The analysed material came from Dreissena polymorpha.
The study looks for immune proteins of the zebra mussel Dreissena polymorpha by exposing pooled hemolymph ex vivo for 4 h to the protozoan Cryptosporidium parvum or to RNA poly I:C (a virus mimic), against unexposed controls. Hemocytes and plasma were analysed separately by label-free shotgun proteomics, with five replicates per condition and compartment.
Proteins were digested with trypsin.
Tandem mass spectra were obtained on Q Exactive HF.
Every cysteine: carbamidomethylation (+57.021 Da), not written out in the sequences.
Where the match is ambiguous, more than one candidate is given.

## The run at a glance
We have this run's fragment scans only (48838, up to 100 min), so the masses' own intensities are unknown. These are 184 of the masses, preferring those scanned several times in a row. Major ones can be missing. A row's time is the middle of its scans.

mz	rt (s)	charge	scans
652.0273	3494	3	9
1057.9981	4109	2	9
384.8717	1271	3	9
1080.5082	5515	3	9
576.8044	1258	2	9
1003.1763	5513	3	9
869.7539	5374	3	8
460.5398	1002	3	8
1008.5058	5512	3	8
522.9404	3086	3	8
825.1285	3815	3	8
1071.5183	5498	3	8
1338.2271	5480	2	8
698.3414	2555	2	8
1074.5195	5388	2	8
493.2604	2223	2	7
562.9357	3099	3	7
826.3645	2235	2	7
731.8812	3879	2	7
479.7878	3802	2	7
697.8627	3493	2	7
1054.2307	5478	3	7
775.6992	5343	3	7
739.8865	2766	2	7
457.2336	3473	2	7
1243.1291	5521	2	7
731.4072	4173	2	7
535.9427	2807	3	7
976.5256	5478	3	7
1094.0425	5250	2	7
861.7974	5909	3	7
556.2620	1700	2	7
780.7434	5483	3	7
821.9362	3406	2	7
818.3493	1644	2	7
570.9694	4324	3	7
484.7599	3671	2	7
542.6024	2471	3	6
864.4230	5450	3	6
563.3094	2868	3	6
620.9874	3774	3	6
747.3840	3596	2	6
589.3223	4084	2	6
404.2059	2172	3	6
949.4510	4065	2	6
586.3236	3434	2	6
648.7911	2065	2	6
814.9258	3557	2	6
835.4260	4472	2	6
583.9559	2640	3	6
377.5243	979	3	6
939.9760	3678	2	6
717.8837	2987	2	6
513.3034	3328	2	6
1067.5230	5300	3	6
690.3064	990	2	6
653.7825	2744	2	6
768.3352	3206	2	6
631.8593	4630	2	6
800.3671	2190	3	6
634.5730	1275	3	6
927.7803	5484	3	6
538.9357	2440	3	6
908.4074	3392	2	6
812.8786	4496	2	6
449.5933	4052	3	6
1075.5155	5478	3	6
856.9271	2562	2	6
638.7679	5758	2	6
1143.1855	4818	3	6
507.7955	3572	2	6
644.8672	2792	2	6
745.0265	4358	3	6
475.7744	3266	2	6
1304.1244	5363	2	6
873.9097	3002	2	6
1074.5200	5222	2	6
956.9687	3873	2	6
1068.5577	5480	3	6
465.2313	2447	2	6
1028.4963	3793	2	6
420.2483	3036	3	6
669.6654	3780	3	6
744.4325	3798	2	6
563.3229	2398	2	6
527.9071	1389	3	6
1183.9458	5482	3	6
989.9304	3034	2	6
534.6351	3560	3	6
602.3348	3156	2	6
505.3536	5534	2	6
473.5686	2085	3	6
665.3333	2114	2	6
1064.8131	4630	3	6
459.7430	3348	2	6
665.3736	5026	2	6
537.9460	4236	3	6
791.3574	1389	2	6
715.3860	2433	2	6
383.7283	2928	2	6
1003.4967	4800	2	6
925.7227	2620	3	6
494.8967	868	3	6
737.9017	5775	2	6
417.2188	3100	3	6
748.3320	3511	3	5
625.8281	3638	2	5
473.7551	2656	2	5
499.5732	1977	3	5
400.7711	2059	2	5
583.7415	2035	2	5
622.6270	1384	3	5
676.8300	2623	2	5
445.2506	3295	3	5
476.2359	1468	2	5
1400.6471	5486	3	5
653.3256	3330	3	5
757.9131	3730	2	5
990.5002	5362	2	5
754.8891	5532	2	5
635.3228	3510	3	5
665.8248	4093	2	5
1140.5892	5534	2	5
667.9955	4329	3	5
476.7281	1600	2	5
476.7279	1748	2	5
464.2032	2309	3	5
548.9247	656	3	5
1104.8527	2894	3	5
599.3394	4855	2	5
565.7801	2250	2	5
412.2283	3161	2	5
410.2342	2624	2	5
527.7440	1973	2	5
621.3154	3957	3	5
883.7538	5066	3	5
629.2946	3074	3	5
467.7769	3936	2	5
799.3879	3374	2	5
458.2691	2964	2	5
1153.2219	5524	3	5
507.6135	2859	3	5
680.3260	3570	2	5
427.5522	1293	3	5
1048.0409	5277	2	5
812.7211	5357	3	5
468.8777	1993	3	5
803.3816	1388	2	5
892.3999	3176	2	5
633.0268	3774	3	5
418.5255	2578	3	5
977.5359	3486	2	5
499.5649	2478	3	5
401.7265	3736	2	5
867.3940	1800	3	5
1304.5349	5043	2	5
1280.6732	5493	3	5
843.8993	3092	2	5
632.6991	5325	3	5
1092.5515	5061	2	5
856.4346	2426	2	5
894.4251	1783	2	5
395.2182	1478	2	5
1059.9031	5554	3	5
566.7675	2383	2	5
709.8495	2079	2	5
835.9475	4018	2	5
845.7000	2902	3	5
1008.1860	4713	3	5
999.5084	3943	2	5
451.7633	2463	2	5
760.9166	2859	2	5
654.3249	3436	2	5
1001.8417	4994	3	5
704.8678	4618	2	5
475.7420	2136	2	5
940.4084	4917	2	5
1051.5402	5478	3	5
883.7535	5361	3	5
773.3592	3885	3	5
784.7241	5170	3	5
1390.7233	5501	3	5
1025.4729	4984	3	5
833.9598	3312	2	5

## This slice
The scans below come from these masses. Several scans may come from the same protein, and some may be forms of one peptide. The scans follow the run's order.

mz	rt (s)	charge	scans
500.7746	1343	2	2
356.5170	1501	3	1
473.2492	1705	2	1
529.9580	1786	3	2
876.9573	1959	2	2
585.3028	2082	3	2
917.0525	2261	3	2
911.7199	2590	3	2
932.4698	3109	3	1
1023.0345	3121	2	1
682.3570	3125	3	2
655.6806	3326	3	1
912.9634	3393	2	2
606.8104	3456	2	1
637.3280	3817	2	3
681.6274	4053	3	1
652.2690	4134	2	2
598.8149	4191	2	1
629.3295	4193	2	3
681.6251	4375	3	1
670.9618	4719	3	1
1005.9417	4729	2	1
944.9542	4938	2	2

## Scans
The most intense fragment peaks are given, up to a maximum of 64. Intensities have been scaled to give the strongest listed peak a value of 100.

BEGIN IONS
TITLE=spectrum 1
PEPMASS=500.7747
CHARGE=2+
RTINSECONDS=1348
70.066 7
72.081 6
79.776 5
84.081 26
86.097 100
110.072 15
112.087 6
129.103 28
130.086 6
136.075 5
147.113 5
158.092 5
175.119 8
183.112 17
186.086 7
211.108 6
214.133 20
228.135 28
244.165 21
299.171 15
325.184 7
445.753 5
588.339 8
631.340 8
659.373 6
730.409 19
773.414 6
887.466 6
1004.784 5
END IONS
Marked peaks: 147.113 = y_1, 244.165 = y_2, 631.340 = y_5, 773.414 = y_7, 228.135 = b_2, 299.171 = b_3, 129.103 = y_1-H2O, 130.086 = y_1-NH3, 211.108 = b_2-NH3, 158.092 = internal NA-CO, 186.086 = internal NA, 70.066 = Imm-P, 84.081 = Imm-K-NH3, 86.097 = Imm-L/I
First choice: INAASEK[Carbamyl]PK
Probability: 0.85

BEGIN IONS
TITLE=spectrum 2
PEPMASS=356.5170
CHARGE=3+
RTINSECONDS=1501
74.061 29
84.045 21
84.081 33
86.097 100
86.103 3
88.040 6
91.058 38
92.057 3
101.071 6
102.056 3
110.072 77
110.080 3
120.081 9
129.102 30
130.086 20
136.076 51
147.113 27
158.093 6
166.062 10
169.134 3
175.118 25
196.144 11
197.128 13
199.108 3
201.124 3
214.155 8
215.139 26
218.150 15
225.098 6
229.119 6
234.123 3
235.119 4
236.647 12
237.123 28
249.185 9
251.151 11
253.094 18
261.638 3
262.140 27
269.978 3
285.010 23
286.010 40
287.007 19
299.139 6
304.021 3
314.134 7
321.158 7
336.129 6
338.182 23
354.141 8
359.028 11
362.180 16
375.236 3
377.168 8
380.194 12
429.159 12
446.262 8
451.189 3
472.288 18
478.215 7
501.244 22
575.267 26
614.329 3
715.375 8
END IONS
Marked peaks: 147.113 = y_1, 74.061 = y_1 2+, 262.140 = y_2, 377.168 = y_3, 478.215 = y_4, 575.267 = y_5, 129.102 = y_1-H2O, 130.086 = y_1-NH3, 215.139 = a_2, 314.134 = internal PTD, 362.180 = internal EIH-H2O, 380.194 = internal EIH, 429.159 = internal PTDD, 84.045 = Imm-E-H2O, 84.081 = Imm-K-NH3, 86.097 = Imm-L/I, 88.040 = Imm-D, 102.056 = Imm-E, 110.072 = Imm-H
First choice: LEIHPTDDK
Probability: 0.95

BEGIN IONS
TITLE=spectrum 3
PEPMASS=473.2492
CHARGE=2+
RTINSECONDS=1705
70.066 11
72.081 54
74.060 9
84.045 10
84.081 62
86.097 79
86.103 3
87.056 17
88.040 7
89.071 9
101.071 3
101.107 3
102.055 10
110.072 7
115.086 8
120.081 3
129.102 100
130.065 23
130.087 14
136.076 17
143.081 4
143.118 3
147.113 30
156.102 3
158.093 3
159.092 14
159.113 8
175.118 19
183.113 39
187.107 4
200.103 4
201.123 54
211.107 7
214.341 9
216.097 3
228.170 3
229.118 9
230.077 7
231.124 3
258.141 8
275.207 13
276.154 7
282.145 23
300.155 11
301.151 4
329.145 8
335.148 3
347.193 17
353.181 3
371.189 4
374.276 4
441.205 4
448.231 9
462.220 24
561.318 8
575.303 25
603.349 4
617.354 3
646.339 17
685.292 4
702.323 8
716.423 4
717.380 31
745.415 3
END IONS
Marked peaks: 147.113 = y_1, 276.154 = y_2, 347.193 = y_3, 462.220 = y_4, 575.303 = y_5, 646.339 = y_6, 717.380 = y_7, 229.118 = b_2, 300.155 = b_3, 371.189 = b_4, 129.102 = y_1-H2O, 130.087 = y_1-NH3, 258.141 = y_2-H2O, 211.107 = b_2-H2O, 282.145 = b_3-H2O, 353.181 = b_4-H2O, 102.055 = a_1, 201.123 = a_2, 115.086 = internal AA-CO, 143.081 = internal AA, 72.081 = Imm-V, 84.045 = Imm-E-H2O, 84.081 = Imm-K-NH3, 86.097 = Imm-L/I, 88.040 = Imm-D, 101.107 = Imm-K
First choice: EVAAIDAEK
Probability: 0.99

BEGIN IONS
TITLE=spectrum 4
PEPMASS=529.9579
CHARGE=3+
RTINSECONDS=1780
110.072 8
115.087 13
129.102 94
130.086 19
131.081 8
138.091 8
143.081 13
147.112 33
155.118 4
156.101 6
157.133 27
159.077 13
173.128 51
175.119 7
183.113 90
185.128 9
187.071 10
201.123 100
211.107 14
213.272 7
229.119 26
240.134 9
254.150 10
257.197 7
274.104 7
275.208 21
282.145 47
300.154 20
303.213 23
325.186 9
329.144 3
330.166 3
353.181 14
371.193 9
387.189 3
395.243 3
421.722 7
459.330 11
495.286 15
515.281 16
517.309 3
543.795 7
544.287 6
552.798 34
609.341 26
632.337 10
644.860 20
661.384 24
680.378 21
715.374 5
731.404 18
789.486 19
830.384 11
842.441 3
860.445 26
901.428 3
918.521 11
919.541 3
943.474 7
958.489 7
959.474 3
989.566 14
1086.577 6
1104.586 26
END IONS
Relative to scan 3, the neutral mass is about 642.37 Da heavier. The peaks in common include that scan's b_2, b_3, b_4 and y_1. Shifted by that mass: that scan's y_2 to 918.521 (y_8 here), y_3 to 989.566 (y_9 here), y_4 to 1104.586 (y_10 here).
Marked peaks: 147.112 = y_1, 275.208 = y_2, 459.330 = y_4, 661.384 = y_6, 789.486 = y_7, 395.243 = y_7 2+, 918.521 = y_8, 989.566 = y_9, 495.286 = y_9 2+, 1104.586 = y_10, 552.798 = y_10 2+, 609.341 = y_11 2+, 644.860 = y_12 2+, 680.378 = y_13 2+, 229.119 = b_2, 300.154 = b_3, 371.193 = b_4, 129.102 = y_1-H2O, 130.086 = y_1-NH3, 257.197 = y_2-H2O, 1086.577 = y_10-H2O, 543.795 = y_10-H2O 2+, 544.287 = y_10-NH3 2+, 211.107 = b_2-H2O, 282.145 = b_3-H2O, 353.181 = b_4-H2O, 201.123 = a_2, 115.087 = internal AA-CO, 143.081 = internal AA, 157.133 = internal AI-CO, 159.077 = internal DA-CO, 185.128 = internal AI, 187.071 = internal DA, 274.104 = internal SDA, 387.189 = internal SDAL
First choice: EVAAIDAEKSDALKK
Probability: 0.99
Probable co-eluting peptide: SLEVDVDKR, 2+, precursor 530.79. Ions: 175.119 = y_1, 303.213 = y_2, 330.166 = b_3, 517.309 = y_4, 632.337 = y_5, 731.404 = y_6, 860.445 = y_7

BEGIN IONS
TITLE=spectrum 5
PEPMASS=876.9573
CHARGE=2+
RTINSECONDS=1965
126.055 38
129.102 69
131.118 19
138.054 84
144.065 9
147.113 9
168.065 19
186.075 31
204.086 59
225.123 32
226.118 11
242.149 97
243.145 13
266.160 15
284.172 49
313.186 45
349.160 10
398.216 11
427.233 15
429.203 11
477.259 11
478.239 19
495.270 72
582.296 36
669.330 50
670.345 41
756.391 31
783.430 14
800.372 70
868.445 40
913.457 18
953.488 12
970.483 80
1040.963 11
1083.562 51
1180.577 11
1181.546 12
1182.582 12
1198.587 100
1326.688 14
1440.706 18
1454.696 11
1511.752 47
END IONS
Marked peaks: 147.113 = y_1, 284.172 = y_2, 398.216 = y_3, 495.270 = y_4, 582.296 = y_5, 669.330 = y_6, 800.372 = y_7, 913.457 = y_8, 970.483 = y_9, 1083.562 = y_10, 1198.587 = y_11, 1326.688 = y_12, 1440.706 = y_13, 1511.752 = y_14, 756.391 = y_14 2+, 242.149 = b_2, 313.186 = b_3, 427.233 = b_4, 670.345 = b_6, 783.430 = b_7, 129.102 = y_1-H2O, 266.160 = y_2-H2O, 477.259 = y_4-H2O, 478.239 = y_4-NH3, 1180.577 = y_11-H2O, 1181.546 = y_11-NH3, 225.123 = b_2-NH3, 868.445 = p-NH3 2+, 243.145 = internal NK, 349.160 = internal PNH
First choice: IQANKDLGIMSSPNHK
Probability: 0.99

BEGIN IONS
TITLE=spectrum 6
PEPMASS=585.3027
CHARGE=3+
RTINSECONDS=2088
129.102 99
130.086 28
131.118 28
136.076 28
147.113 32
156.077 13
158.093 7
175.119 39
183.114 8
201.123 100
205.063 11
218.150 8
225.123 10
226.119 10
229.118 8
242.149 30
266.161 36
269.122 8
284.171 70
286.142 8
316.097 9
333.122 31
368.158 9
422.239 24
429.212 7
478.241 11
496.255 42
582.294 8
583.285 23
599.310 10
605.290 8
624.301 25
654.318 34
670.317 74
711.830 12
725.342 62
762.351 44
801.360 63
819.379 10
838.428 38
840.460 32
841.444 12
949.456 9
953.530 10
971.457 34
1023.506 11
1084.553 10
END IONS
Compared with scan 5, the neutral mass is about 0.99 Da heavier. Shared peaks include that scan's b_2, y_1 and y_2. Moved by the same mass: that scan's y_4 to 496.255, y_5 to 583.285, y_6 to 670.317, y_7 to 801.360, y_9 to 971.457.
Marked peaks: 147.113 = y_1, 284.171 = y_2, 496.255 = y_4, 583.285 = y_5, 670.317 = y_6, 801.360 = y_7, 971.457 = y_9, 1084.553 = y_10, 242.149 = b_2, 840.460 = b_8, 953.530 = b_9, 129.102 = y_1-H2O, 130.086 = y_1-NH3, 266.161 = y_2-H2O, 478.241 = y_4-H2O, 225.123 = b_2-NH3, 286.142 = internal DLG, 429.212 = internal ANKD
First choice: IQANKDLGIMSSPN[Deamidated]HK
Probability: 0.98

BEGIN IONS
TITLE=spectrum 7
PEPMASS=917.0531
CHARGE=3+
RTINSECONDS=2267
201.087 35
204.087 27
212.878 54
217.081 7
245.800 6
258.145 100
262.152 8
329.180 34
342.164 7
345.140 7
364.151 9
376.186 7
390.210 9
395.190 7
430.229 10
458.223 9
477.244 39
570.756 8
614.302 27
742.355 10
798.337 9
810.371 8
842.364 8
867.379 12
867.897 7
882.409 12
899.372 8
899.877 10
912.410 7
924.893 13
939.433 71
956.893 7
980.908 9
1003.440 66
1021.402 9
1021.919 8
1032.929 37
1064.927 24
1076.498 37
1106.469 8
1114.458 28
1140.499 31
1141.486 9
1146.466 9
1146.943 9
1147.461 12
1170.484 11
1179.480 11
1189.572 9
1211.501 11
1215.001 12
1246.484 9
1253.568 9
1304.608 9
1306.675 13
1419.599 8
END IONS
Marked peaks: 262.152 = y_2, 390.210 = y_3, 477.244 = y_4, 614.302 = y_5, 742.355 = y_6, 1003.440 = y_9, 1140.499 = y_10, 570.756 = y_10 2+, 1253.568 = y_11, 842.364 = y_15 2+, 899.372 = y_16 2+, 956.893 = y_17 2+, 1021.402 = y_18 2+, 1064.927 = y_19 2+, 1146.466 = y_20 2+, 1246.484 = y_22 2+, 258.145 = b_3, 329.180 = b_4, 458.223 = b_5, 939.433 = y_9-CH4SO, 1076.498 = y_10-CH4SO, 1304.608 = y_12-CH4SO, 798.337 = y_14-NH3 2+, 867.379 = y_16-CH4SO 2+, 924.893 = y_17-CH4SO 2+, 1032.929 = y_19-CH4SO 2+, 430.229 = a_5, 201.087 = internal AE, 217.081 = internal SE, 364.151 = internal AEY, 899.877 = y_16 2+ M+1
First choice: SGIAEYSEDNAEDDLHGGM[Oxidation]QHSQSR
Probability: 0.99

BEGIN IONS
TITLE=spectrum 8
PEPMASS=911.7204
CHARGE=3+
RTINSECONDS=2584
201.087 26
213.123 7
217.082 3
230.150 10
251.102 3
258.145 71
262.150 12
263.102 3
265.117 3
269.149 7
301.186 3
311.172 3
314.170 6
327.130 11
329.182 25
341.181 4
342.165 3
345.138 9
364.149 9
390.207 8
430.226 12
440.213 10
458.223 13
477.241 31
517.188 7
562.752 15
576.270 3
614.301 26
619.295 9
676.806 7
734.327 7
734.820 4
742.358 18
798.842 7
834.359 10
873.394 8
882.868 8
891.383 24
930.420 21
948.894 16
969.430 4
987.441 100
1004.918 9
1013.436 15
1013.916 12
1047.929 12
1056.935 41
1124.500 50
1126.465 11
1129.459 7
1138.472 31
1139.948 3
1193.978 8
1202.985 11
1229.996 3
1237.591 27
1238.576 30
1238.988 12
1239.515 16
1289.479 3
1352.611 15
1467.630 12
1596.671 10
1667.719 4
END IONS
Against scan 7, this peptide measures about 16.00 Da lighter. Recurring here: scan 7's b_3, b_4, b_5, y_2, y_3, y_4, y_5 and y_6. Moved by the same mass, divided by the ion's charge: scan 7's y_9 to 987.441, y_10 to 1124.500, y_10 2+ to 562.752, y_11 to 1237.591, y_15 2+ to 834.359.
Marked peaks: 262.150 = y_2, 390.207 = y_3, 477.241 = y_4, 614.301 = y_5, 742.358 = y_6, 873.394 = y_7, 930.420 = y_8, 987.441 = y_9, 1124.500 = y_10, 562.752 = y_10 2+, 1237.591 = y_11, 619.295 = y_11 2+, 1352.611 = y_12, 676.806 = y_12 2+, 1467.630 = y_13, 734.327 = y_13 2+, 1596.671 = y_14, 798.842 = y_14 2+, 1667.719 = y_15, 834.359 = y_15 2+, 891.383 = y_16 2+, 948.894 = y_17 2+, 1056.935 = y_19 2+, 1138.472 = y_20 2+, 1202.985 = y_21 2+, 258.145 = b_3, 329.182 = b_4, 458.223 = b_5, 969.430 = y_9-H2O, 882.868 = y_16-NH3 2+, 1004.918 = y_18-NH3 2+, 1047.929 = y_19-H2O 2+, 1129.459 = y_20-H2O 2+, 1193.978 = y_21-H2O 2+, 1229.996 = y_22-NH3 2+, 311.172 = b_4-H2O, 440.213 = b_5-H2O, 230.150 = a_3, 301.186 = a_4, 430.226 = a_5, 201.087 = internal AE, 217.082 = internal SE, 251.102 = internal YS, 314.170 = internal IAE, 364.149 = internal AEY
First choice: SGIAEYSEDNAEDDLHGGMQHSQSR
Probability: 0.99

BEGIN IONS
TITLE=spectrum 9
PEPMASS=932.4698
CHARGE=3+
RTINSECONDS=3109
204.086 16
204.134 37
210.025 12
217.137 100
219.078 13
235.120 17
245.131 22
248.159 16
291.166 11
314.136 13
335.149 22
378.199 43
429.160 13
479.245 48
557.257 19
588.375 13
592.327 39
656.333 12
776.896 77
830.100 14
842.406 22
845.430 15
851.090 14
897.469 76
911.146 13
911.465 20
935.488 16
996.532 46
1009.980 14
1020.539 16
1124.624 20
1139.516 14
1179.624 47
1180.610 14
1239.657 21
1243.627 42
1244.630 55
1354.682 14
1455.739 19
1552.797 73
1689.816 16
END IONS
Marked peaks: 204.134 = y_2, 291.166 = y_3, 378.199 = y_4, 479.245 = y_5, 592.327 = y_6, 897.469 = y_9, 996.532 = y_10, 1124.624 = y_11, 1239.657 = y_12, 1354.682 = y_13, 1455.739 = y_14, 1552.797 = y_15, 776.896 = y_15 2+, 1689.816 = y_16, 845.430 = y_16 2+, 851.090 = y_24 3+, 245.131 = b_2, 1243.627 = b_11, 1179.624 = b_11-CH4SO, 1244.630 = b_23-NH3 2+, 217.137 = a_2, 219.078 = internal MS, 235.120 = internal HP, 314.136 = internal PTD, 429.160 = internal PTDD, 557.257 = internal PTDDK
First choice: IMSGSM[Oxidation]KLEIHPTDDKVGTFITSSGK
Probability: 0.95

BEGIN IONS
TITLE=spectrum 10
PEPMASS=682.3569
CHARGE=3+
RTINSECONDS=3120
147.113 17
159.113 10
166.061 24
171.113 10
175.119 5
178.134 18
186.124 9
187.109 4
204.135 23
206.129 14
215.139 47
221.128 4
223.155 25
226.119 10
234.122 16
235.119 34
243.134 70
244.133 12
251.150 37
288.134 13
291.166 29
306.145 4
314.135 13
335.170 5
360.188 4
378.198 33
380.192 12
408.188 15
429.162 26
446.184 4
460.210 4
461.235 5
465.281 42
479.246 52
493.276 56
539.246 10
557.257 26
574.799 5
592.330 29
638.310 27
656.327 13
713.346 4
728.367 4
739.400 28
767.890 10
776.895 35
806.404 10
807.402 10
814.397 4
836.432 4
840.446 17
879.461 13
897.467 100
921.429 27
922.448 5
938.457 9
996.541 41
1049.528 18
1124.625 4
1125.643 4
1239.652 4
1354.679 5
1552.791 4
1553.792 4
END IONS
Compared with scan 2, the neutral mass is about 977.52 Da heavier. The peaks in common include scan 2's y_1. Shifted by that mass: scan 2's y_2 to 1239.652 (y_12 here), y_3 to 1354.679 (y_13 here), y_5 to 1552.791 (y_15 here).
Marked peaks: 147.113 = y_1, 204.135 = y_2, 291.166 = y_3, 378.198 = y_4, 479.246 = y_5, 592.330 = y_6, 739.400 = y_7, 840.446 = y_8, 897.467 = y_9, 996.541 = y_10, 1124.625 = y_11, 1239.652 = y_12, 1354.679 = y_13, 728.367 = y_14 2+, 1552.791 = y_15, 776.895 = y_15 2+, 243.134 = b_2, 493.276 = b_4, 806.404 = b_7, 921.429 = b_8, 1049.528 = b_9, 574.799 = b_10 2+, 186.124 = y_2-H2O, 187.109 = y_2-NH3, 360.188 = y_4-H2O, 461.235 = y_5-H2O, 879.461 = y_9-H2O, 767.890 = y_15-H2O 2+, 215.139 = a_2, 465.281 = a_4, 223.155 = internal IH-CO, 235.119 = internal HP, 251.150 = internal IH, 288.134 = internal GTF-H2O, 306.145 = internal GTF, 314.135 = internal PTD, 380.192 = internal EIH, 429.162 = internal PTDD, 557.257 = internal PTDDK, 656.327 = internal PTDDKV, 807.402 = b_7 M+1, 1553.792 = y_15 M+1
First choice: LEIHPTDDKVGTFITSSGK
Probability: 0.99

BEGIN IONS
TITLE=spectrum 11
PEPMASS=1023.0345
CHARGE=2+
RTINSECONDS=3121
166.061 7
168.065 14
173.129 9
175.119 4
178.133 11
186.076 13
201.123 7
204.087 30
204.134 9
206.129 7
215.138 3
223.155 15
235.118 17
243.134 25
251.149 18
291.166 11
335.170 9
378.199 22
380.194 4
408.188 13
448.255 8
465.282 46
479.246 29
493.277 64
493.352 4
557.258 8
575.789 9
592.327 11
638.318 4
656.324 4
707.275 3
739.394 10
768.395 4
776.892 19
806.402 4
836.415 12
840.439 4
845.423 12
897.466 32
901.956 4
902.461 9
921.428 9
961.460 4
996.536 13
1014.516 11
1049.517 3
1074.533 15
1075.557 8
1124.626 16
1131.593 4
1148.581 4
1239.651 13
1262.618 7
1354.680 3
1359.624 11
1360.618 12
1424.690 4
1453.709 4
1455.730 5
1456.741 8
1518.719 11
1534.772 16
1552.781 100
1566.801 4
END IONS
The same neutral mass as scan 10, at another charge and at about the same time. Recurring here: scan 10's y_8, y_9, y_10, y_11, y_12, y_13, y_15 and y_15 2+.
Marked peaks: 204.134 = y_2, 291.166 = y_3, 378.199 = y_4, 479.246 = y_5, 592.327 = y_6, 739.394 = y_7, 840.439 = y_8, 897.466 = y_9, 996.536 = y_10, 1124.626 = y_11, 1239.651 = y_12, 1354.680 = y_13, 1455.730 = y_14, 1552.781 = y_15, 776.892 = y_15 2+, 845.423 = y_16 2+, 901.956 = y_17 2+, 243.134 = b_2, 493.277 = b_4, 806.402 = b_7, 921.428 = b_8, 1049.517 = b_9, 1148.581 = b_10, 1453.709 = b_13, 1566.801 = b_14, 1534.772 = y_15-H2O, 836.415 = y_16-H2O 2+, 215.138 = a_2, 465.282 = a_4, 1014.516 = p-NH3 2+, 223.155 = internal IH-CO, 235.118 = internal HP, 251.149 = internal IH, 380.194 = internal EIH, 557.258 = internal PTDDK, 656.324 = internal PTDDKV, 1456.741 = y_14 M+1
First choice: LEIHPTDDKVGTFITSSGK
Probability: 0.99

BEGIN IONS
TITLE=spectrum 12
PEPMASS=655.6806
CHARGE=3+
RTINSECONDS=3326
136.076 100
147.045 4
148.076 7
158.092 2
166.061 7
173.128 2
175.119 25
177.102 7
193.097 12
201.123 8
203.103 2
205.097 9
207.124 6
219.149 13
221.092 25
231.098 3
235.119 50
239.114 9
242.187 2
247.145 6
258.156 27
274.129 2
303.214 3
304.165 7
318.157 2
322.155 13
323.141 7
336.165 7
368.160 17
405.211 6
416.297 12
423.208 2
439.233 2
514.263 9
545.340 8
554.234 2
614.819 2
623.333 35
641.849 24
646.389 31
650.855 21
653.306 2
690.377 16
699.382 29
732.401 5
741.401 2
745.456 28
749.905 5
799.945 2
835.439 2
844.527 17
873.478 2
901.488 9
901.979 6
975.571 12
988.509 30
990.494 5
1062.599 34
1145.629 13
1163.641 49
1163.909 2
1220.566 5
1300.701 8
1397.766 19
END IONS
Marked peaks: 175.119 = y_1, 303.214 = y_2, 416.297 = y_3, 545.340 = y_4, 646.389 = y_5, 745.456 = y_6, 844.527 = y_7, 975.571 = y_8, 1062.599 = y_9, 1163.641 = y_10, 1300.701 = y_11, 650.855 = y_11 2+, 1397.766 = y_12, 699.382 = y_12 2+, 749.905 = y_13 2+, 901.488 = y_16 2+, 221.092 = b_2, 368.160 = b_3, 1220.566 = b_11, 158.092 = y_1-NH3, 1145.629 = y_10-H2O, 641.849 = y_11-H2O 2+, 690.377 = y_12-H2O 2+, 741.401 = y_13-NH3 2+, 193.097 = a_2, 173.128 = internal VT-CO, 177.102 = internal GF-CO, 201.123 = internal VT, 203.103 = internal TE-CO, 205.097 = internal GF, 207.124 = internal PH-CO, 219.149 = internal FV-CO, 231.098 = internal TE, 235.119 = internal PH, 239.114 = internal HT, 242.187 = internal LK, 247.145 = internal FV, 304.165 = internal GFV, 318.157 = internal TPH-H2O, 336.165 = internal TPH, 405.211 = internal GFVT, 653.306 = internal PHTSMV, 136.076 = Imm-Y
First choice: YGFVTPHTSMVVTELKR
Probability: 0.99

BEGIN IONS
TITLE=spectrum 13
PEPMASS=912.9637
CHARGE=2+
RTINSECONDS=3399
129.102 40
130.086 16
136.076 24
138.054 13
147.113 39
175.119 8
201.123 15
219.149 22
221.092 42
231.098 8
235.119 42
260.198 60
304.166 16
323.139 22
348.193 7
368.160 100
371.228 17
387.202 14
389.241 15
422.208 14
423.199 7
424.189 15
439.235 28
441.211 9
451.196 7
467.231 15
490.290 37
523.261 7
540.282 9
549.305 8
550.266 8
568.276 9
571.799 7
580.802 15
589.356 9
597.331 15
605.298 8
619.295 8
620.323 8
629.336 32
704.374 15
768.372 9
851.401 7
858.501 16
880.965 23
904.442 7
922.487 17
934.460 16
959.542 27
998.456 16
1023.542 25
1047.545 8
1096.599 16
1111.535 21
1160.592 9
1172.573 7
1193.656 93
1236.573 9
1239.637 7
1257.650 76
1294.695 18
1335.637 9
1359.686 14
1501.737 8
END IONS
Compared with scan 12, the neutral mass is about 140.11 Da lighter. Shared peaks include scan 12's b_2 and b_3. Shifted by that mass, divided by the ion's charge: scan 12's y_9 to 922.487 (y_8 here), y_10 to 1023.542 (y_9 here), y_11 to 1160.592 (y_10 here), y_11 2+ to 580.802 (y_10 2+ here), y_12 to 1257.650 (y_11 here).
Marked peaks: 147.113 = y_1, 260.198 = y_2, 389.241 = y_3, 490.290 = y_4, 589.356 = y_5, 922.487 = y_8, 1023.542 = y_9, 1160.592 = y_10, 580.802 = y_10 2+, 1257.650 = y_11, 629.336 = y_11 2+, 221.092 = b_2, 368.160 = b_3, 467.231 = b_4, 568.276 = b_5, 1236.573 = b_11, 1335.637 = b_12, 129.102 = y_1-H2O, 130.086 = y_1-NH3, 371.228 = y_3-H2O, 959.542 = y_9-CH4SO, 1096.599 = y_10-CH4SO, 571.799 = y_10-H2O 2+, 1193.656 = y_11-CH4SO, 1239.637 = y_11-H2O, 597.331 = y_11-CH4SO 2+, 620.323 = y_11-H2O 2+, 1294.695 = y_12-CH4SO, 550.266 = b_5-H2O, 1172.573 = b_11-CH4SO, 1501.737 = b_14-CH4SO, 439.235 = a_4, 540.282 = a_5, 880.965 = p-CH4SO 2+, 904.442 = p-NH3 2+, 201.123 = internal VT, 231.098 = internal TE, 235.119 = internal PH, 304.166 = internal GFV, 348.193 = internal FVT, 423.199 = internal PHTS, 136.076 = Imm-Y
First choice: YGFVTPHTSM[Oxidation]VVTELK
Probability: 0.99

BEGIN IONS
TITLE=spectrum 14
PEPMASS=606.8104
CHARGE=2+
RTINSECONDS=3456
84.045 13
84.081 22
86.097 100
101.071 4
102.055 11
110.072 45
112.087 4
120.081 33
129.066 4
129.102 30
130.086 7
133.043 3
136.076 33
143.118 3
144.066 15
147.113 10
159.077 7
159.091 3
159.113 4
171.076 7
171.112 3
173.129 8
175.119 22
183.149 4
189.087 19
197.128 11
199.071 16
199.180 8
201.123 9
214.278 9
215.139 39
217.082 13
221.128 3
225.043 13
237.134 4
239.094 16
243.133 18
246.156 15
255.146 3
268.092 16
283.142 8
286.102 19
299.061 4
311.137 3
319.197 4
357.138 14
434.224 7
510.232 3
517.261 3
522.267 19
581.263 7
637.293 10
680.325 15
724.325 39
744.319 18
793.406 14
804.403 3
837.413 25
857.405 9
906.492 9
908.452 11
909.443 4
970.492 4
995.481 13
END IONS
Marked peaks: 147.113 = y_1, 319.197 = y_3, 434.224 = y_4, 581.263 = y_5, 744.319 = y_6, 857.405 = y_7, 970.492 = y_8, 243.133 = b_2, 995.481 = b_8, 129.102 = y_1-H2O, 130.086 = y_1-NH3, 201.123 = y_2-NH3, 517.261 = y_5-CH4SO, 680.325 = y_6-CH4SO, 793.406 = y_7-CH4SO, 906.492 = y_8-CH4SO, 102.055 = a_1, 215.139 = a_2, 84.045 = Imm-E-H2O, 84.081 = Imm-K-NH3, 86.097 = Imm-L/I, 136.076 = Imm-Y
First choice: ELLLYM[Oxidation]DTAK
Probability: 0.99

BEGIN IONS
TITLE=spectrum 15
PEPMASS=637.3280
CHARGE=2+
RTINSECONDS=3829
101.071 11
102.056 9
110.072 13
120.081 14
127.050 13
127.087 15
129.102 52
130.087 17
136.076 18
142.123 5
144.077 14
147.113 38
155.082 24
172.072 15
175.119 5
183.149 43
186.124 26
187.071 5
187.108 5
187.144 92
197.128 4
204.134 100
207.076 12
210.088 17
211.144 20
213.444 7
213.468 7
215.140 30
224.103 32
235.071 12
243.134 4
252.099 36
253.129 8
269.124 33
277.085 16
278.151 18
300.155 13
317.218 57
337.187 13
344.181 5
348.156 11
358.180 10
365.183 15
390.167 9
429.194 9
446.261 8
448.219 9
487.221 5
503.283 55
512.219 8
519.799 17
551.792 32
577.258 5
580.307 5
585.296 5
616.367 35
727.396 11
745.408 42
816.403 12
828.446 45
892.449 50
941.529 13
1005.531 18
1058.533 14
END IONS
Marked peaks: 147.113 = y_1, 204.134 = y_2, 317.218 = y_3, 446.261 = y_4, 503.283 = y_5, 616.367 = y_6, 745.408 = y_7, 892.449 = y_8, 1005.531 = y_9, 551.792 = y_10 2+, 580.307 = y_11 2+, 172.072 = b_2, 269.124 = b_3, 129.102 = y_1-H2O, 130.087 = y_1-NH3, 186.124 = y_2-H2O, 187.108 = y_2-NH3, 727.396 = y_7-H2O, 828.446 = y_8-CH4SO, 941.529 = y_9-CH4SO, 519.799 = y_10-CH4SO 2+, 252.099 = b_3-NH3, 365.183 = b_4-NH3, 512.219 = b_5-NH3, 144.077 = a_2, 127.087 = internal GP-CO, 155.082 = internal GP, 183.149 = internal PL-CO, 187.071 = internal GE, 211.144 = internal PL, 215.140 = internal EL-CO, 243.134 = internal EL, 277.085 = internal M[Oxidation]E, 300.155 = internal ELG, 358.180 = internal PLM[Oxidation], 390.167 = internal LM[Oxidation]E, 487.221 = internal PLM[Oxidation]E, 102.056 = Imm-E
First choice: NGPLM[Oxidation]ELGEIGK
Probability: 0.99

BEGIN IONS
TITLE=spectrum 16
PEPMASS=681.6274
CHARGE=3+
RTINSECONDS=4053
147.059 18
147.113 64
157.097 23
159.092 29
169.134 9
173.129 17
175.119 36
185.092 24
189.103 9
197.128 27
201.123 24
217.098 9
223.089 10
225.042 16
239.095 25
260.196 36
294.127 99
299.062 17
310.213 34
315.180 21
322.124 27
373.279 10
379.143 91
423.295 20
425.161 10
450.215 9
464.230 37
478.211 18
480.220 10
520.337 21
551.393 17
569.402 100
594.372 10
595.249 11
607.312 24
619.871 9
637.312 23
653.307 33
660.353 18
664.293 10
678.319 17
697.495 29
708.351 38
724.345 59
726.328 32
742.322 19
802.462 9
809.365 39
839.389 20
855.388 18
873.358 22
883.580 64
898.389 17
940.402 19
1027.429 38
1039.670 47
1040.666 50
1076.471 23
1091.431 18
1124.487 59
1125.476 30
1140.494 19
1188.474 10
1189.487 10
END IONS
Marked peaks: 175.119 = y_1, 189.103 = y_3 2+, 464.230 = y_4, 726.328 = y_6, 873.358 = y_7, 1091.431 = y_9, 1188.474 = y_10, 653.307 = b_6, 724.345 = b_7, 855.388 = b_8, 809.365 = y_7-CH4SO, 940.402 = y_8-CH4SO, 1027.429 = y_9-CH4SO, 1124.487 = y_10-CH4SO, 425.161 = b_4-H2O, 1189.487 = y_10 M+1
First choice: HM[Oxidation]ASPLAMPSMM[Oxidation]FDSMAR
Probability: 0.60
Alternatives: HM[Oxidation]ASPLAMPSMMFDSM[Oxidation]AR - 0.25; HMASPLAM[Oxidation]PSMM[Oxidation]FDSMAR - 0.05
Same sequence; the site is what is uncertain.

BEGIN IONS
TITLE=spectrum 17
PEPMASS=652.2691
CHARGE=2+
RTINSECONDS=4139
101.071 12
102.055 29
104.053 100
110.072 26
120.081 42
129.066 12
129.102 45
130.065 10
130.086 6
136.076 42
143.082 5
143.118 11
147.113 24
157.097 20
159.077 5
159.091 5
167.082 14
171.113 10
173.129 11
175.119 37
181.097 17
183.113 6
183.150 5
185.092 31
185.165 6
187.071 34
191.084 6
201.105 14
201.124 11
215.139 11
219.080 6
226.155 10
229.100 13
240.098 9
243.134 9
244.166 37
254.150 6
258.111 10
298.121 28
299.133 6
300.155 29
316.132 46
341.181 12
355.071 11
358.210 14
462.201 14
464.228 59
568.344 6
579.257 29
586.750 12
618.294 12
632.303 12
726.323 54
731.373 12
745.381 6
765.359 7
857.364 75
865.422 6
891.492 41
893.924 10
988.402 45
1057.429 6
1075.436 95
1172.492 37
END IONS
Marked peaks: 175.119 = y_1, 464.228 = y_4, 579.257 = y_5, 726.323 = y_6, 857.364 = y_7, 988.402 = y_8, 1075.436 = y_9, 1172.492 = y_10, 586.750 = y_10 2+, 229.100 = b_2, 316.132 = b_3, 1057.429 = y_9-H2O, 298.121 = b_3-H2O, 201.105 = a_2, 157.097 = internal PS-CO, 167.082 = internal PS-H2O, 185.092 = internal PS, 191.084 = internal SM-CO, 219.080 = internal SM, 104.053 = Imm-M, 120.081 = Imm-F
First choice: MPSMMFDSMAR
Probability: 0.99

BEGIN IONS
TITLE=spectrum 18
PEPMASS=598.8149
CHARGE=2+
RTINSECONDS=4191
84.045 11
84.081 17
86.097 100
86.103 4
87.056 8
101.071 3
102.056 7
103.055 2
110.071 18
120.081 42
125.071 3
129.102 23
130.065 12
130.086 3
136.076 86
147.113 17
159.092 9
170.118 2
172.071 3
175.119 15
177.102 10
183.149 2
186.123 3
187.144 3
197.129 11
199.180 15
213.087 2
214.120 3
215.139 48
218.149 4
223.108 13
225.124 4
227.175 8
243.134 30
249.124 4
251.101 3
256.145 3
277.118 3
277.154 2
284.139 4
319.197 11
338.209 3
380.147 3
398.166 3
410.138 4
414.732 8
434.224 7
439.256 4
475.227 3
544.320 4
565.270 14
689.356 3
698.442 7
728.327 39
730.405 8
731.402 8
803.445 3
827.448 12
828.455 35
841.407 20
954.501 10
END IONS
Relative to scan 14, this peptide measures about 15.99 Da lighter. Shared peaks include scan 14's b_2, y_1, y_3 and y_4. Moved by the same mass: that scan's y_5 to 565.270, y_6 to 728.327, y_7 to 841.407, y_8 to 954.501.
Marked peaks: 147.113 = y_1, 218.149 = y_2, 319.197 = y_3, 434.224 = y_4, 565.270 = y_5, 728.327 = y_6, 841.407 = y_7, 954.501 = y_8, 243.134 = b_2, 129.102 = y_1-H2O, 130.086 = y_1-NH3, 225.124 = b_2-H2O, 338.209 = b_3-H2O, 102.056 = a_1, 215.139 = a_2, 199.180 = internal LL-CO, 227.175 = internal LL, 277.154 = internal LY, 410.138 = internal YMD, 84.045 = Imm-E-H2O, 84.081 = Imm-K-NH3, 86.097 = Imm-L/I, 136.076 = Imm-Y
First choice: ELLLYMDTAK
Probability: 0.99

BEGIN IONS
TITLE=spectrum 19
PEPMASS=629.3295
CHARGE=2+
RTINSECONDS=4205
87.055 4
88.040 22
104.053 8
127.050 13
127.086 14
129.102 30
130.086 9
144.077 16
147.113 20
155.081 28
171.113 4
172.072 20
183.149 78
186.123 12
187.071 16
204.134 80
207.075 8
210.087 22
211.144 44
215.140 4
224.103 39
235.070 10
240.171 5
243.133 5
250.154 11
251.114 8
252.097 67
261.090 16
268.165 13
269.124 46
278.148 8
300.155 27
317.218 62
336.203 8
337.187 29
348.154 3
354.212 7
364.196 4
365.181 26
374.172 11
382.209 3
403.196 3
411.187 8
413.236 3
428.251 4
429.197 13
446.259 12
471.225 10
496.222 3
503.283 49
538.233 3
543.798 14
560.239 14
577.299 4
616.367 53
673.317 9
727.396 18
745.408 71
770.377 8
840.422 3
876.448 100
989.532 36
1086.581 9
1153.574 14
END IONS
Compared with scan 15, the neutral mass is about 16.00 Da lighter. The peaks in common include that scan's b_3, y_1, y_2, y_3, y_4, y_5, y_6 and y_7. Moved by the same mass, divided by the ion's charge: scan 15's y_8 to 876.448, y_9 to 989.532, y_10 2+ to 543.798.
Marked peaks: 147.113 = y_1, 204.134 = y_2, 317.218 = y_3, 446.259 = y_4, 503.283 = y_5, 616.367 = y_6, 745.408 = y_7, 876.448 = y_8, 989.532 = y_9, 1086.581 = y_10, 543.798 = y_10 2+, 172.072 = b_2, 269.124 = b_3, 382.209 = b_4, 129.102 = y_1-H2O, 130.086 = y_1-NH3, 186.123 = y_2-H2O, 428.251 = y_4-H2O, 727.396 = y_7-H2O, 251.114 = b_3-H2O, 252.097 = b_3-NH3, 364.196 = b_4-H2O, 365.181 = b_4-NH3, 496.222 = b_5-NH3, 87.055 = a_1, 144.077 = a_2, 354.212 = a_4, 127.086 = internal GP-CO, 155.081 = internal GP, 171.113 = internal LG, 183.149 = internal PL-CO, 187.071 = internal GE, 211.144 = internal PL, 215.140 = internal EL-CO, 243.133 = internal EL, 261.090 = internal ME, 268.165 = internal GPL, 300.155 = internal ELG, 374.172 = internal LME, 413.236 = internal LGEI, 429.197 = internal ELGE, 471.225 = internal PLME, 104.053 = Imm-M
First choice: NGPLMELGEIGK
Probability: 0.99

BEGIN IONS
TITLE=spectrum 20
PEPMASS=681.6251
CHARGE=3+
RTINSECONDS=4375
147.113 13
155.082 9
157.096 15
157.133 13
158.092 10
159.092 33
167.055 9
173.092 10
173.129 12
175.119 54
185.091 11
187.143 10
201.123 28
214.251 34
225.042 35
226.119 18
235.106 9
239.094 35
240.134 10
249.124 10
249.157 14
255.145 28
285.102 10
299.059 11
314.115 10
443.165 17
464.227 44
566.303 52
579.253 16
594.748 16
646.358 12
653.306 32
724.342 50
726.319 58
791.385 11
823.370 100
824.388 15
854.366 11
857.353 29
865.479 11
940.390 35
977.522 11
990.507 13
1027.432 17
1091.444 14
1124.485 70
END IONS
Relative to scan 17, the neutral mass is about 739.33 Da heavier. The peaks in common include scan 17's y_1, y_4, y_5, y_6 and y_7.
Marked peaks: 175.119 = y_1, 464.227 = y_4, 579.253 = y_5, 726.319 = y_6, 857.353 = y_7, 1091.444 = y_9, 594.748 = y_10 2+, 285.102 = b_2, 443.165 = b_4, 653.306 = b_6, 724.342 = b_7, 158.092 = y_1-NH3, 1027.432 = y_9-CH4SO, 1124.485 = y_10-CH4SO, 791.385 = b_8-CH4SO
First choice: HM[Oxidation]ASPLAMPSM[Oxidation]MFDSMAR
Probability: 0.85
Alternatives: HM[Oxidation]ASPLAMPSMM[Oxidation]FDSMAR - 0.10
Same sequence; the site is what is uncertain.

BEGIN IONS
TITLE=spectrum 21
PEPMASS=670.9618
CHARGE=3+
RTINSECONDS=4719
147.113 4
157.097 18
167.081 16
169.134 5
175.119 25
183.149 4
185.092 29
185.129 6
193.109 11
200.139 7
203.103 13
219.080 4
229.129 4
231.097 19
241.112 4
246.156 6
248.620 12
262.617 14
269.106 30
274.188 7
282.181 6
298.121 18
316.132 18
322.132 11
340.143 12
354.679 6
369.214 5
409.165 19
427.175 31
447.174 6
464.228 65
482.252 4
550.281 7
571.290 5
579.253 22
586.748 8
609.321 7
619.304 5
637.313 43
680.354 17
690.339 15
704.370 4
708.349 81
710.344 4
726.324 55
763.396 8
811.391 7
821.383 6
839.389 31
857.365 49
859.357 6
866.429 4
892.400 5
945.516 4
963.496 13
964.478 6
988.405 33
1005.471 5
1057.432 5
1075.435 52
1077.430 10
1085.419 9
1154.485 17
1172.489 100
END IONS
Compared with scan 20, this peptide measures about 31.99 Da lighter. The peaks in common include that scan's y_1, y_4, y_5, y_6 and y_7.
Marked peaks: 175.119 = y_1, 246.156 = y_2, 464.228 = y_4, 579.253 = y_5, 726.324 = y_6, 857.365 = y_7, 988.405 = y_8, 1075.435 = y_9, 1172.489 = y_10, 586.748 = y_10 2+, 269.106 = b_2, 340.143 = b_3, 427.175 = b_4, 262.617 = b_5 2+, 637.313 = b_6, 708.349 = b_7, 354.679 = b_7 2+, 839.389 = b_8, 229.129 = y_2-NH3, 1057.432 = y_9-H2O, 1154.485 = y_10-H2O, 322.132 = b_3-H2O, 409.165 = b_4-H2O, 619.304 = b_6-H2O, 690.339 = b_7-H2O, 821.383 = b_8-H2O, 1005.471 = b_10-H2O, 241.112 = a_2, 609.321 = a_6, 680.354 = a_7, 811.391 = a_8, 157.097 = internal SP-CO, 167.081 = internal SP-H2O, 185.092 = internal SP, 185.129 = internal LA, 219.080 = internal SM, 282.181 = internal PLA, 298.121 = internal MPS-H2O, 316.132 = internal MPS, 369.214 = internal ASPL, 447.174 = internal MPSM
First choice: HMASPLAMPSMMFDSMAR
Probability: 0.99

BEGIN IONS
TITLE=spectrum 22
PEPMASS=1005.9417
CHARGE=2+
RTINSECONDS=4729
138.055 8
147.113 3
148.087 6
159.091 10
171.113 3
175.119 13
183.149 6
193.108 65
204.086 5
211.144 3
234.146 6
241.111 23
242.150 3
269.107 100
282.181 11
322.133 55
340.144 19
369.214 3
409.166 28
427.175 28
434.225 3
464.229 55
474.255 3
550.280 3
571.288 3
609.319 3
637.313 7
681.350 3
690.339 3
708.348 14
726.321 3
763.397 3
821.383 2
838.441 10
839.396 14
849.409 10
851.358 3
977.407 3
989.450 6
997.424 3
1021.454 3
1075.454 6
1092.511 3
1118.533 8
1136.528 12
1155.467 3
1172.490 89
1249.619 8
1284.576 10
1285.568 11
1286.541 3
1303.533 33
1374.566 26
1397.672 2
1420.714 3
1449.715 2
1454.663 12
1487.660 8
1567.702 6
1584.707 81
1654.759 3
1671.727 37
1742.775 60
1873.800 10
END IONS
Same neutral mass as scan 21, in a different charge state and at about the same time. Recurring here: scan 21's b_4, b_6, b_7, b_8, y_1, y_4, y_6 and y_10.
Marked peaks: 175.119 = y_1, 464.229 = y_4, 726.321 = y_6, 1172.490 = y_10, 1303.533 = y_11, 1374.566 = y_12, 1487.660 = y_13, 1584.707 = y_14, 1671.727 = y_15, 1742.775 = y_16, 1873.800 = y_17, 269.107 = b_2, 340.144 = b_3, 427.175 = b_4, 637.313 = b_6, 708.348 = b_7, 839.396 = b_8, 1285.568 = b_12, 1155.467 = y_10-NH3, 322.133 = b_3-H2O, 409.166 = b_4-H2O, 690.339 = b_7-H2O, 821.383 = b_8-H2O, 241.111 = a_2, 609.319 = a_6, 997.424 = p-NH3 2+, 183.149 = internal PL-CO, 211.144 = internal PL, 282.181 = internal PLA, 369.214 = internal ASPL
First choice: HMASPLAMPSMMFDSMAR
Probability: 0.99
Probable co-eluting peptide: FRDSITEWTIQAIGISEDDGPHIAESK, 3+, precursor 1005.83. Ions: 147.113 = y_1, 234.146 = y_2, 434.225 = y_4, 838.441 = y_8, 849.409 = b_7, 1249.619 = b_10, 1284.576 = y_12

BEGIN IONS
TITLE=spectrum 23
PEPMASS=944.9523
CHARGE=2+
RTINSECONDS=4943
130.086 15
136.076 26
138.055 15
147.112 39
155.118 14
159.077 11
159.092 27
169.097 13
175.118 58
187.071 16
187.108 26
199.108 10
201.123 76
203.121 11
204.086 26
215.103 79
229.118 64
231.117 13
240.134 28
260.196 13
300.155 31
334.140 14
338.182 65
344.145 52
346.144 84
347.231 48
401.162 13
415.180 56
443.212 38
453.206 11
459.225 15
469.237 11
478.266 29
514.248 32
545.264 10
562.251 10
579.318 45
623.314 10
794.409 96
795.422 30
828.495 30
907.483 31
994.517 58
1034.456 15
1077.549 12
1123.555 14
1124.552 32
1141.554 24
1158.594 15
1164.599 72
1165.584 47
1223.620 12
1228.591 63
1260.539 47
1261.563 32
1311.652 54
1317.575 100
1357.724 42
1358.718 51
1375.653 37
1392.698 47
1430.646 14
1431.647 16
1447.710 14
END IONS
Marked peaks: 147.112 = y_1, 260.196 = y_2, 347.231 = y_3, 478.266 = y_4, 579.318 = y_5, 794.409 = y_7, 907.483 = y_8, 994.517 = y_9, 1141.554 = y_10, 1228.591 = y_11, 1375.653 = y_12, 215.103 = b_2, 443.212 = b_4, 514.248 = b_5, 130.086 = y_1-NH3, 1123.555 = y_10-H2O, 1311.652 = y_12-CH4SO, 187.108 = a_2, 300.155 = internal LDA, 334.140 = internal DAF, 344.145 = internal DLD, 415.180 = internal DLDA
First choice: VDLDAFSM[Oxidation]SISQTMSIK
Probability: 0.99

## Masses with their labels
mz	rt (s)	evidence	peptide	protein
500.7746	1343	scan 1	INAASEK[Carbamyl]PK	Uncharacterized protein (A0A9D4JPL9)
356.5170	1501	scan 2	LEIHPTDDK	Uncharacterized protein (A0A9D4JPL9)
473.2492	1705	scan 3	EVAAIDAEK	Uncharacterized protein (A0A9D4JPL9)
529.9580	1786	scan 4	EVAAIDAEKSDALKK	Uncharacterized protein (A0A9D4JPL9)
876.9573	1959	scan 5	IQANKDLGIMSSPNHK	Uncharacterized protein (A0A9D4JPL9)
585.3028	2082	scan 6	IQANKDLGIMSSPN[Deamidated]HK	Uncharacterized protein (A0A9D4JPL9)
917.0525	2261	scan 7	SGIAEYSEDNAEDDLHGGM[Oxidation]QHSQSR	Uncharacterized protein (A0A9D4JPL9)
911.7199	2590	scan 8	SGIAEYSEDNAEDDLHGGMQHSQSR	Uncharacterized protein (A0A9D4JPL9)
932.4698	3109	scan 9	IMSGSM[Oxidation]KLEIHPTDDKVGTFITSSGK	Uncharacterized protein (A0A9D4JPL9)
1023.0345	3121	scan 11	LEIHPTDDKVGTFITSSGK	Uncharacterized protein (A0A9D4JPL9)
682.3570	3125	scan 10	LEIHPTDDKVGTFITSSGK	Uncharacterized protein (A0A9D4JPL9)
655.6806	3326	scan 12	YGFVTPHTSMVVTELKR	Uncharacterized protein (A0A9D4JPL9)
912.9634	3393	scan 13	YGFVTPHTSM[Oxidation]VVTELK	Uncharacterized protein (A0A9D4JPL9)
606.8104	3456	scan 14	ELLLYM[Oxidation]DTAK	Uncharacterized protein (A0A9D4JPL9)
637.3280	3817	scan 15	NGPLM[Oxidation]ELGEIGK	Uncharacterized protein (A0A9D4JPL9)
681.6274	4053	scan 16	HM[Oxidation]ASPLAMPSMM[Oxidation]FDSMAR (site uncertain)	Uncharacterized protein (A0A9D4JPL9)
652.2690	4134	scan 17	MPSMMFDSMAR	Uncharacterized protein (A0A9D4JPL9)
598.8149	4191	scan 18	ELLLYMDTAK	Uncharacterized protein (A0A9D4JPL9)
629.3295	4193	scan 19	NGPLMELGEIGK	Uncharacterized protein (A0A9D4JPL9)
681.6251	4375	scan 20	HM[Oxidation]ASPLAMPSM[Oxidation]MFDSMAR (site uncertain)	Uncharacterized protein (A0A9D4JPL9)
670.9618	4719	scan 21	HMASPLAMPSMMFDSMAR	Uncharacterized protein (A0A9D4JPL9)
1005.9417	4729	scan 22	HMASPLAMPSMMFDSMAR	Uncharacterized protein (A0A9D4JPL9)
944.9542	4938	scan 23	VDLDAFSM[Oxidation]SISQTMSIK	Uncharacterized protein (A0A9D4JPL9)

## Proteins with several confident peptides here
- Scans 1, 2, 3, 4, 5, 6, 7, 8, 9, 10, 11, 12, 13, 14, 15, 16, 17, 18, 19, 20, 21, 22 and 23: 15 peptides of Uncharacterized protein (DPMN_117771, A0A9D4JPL9). These scans cover residues 564-578, 587-603, 605-647, 651-666, 730-739, 792-800, 804-820 and 827-864 of its 884 residues.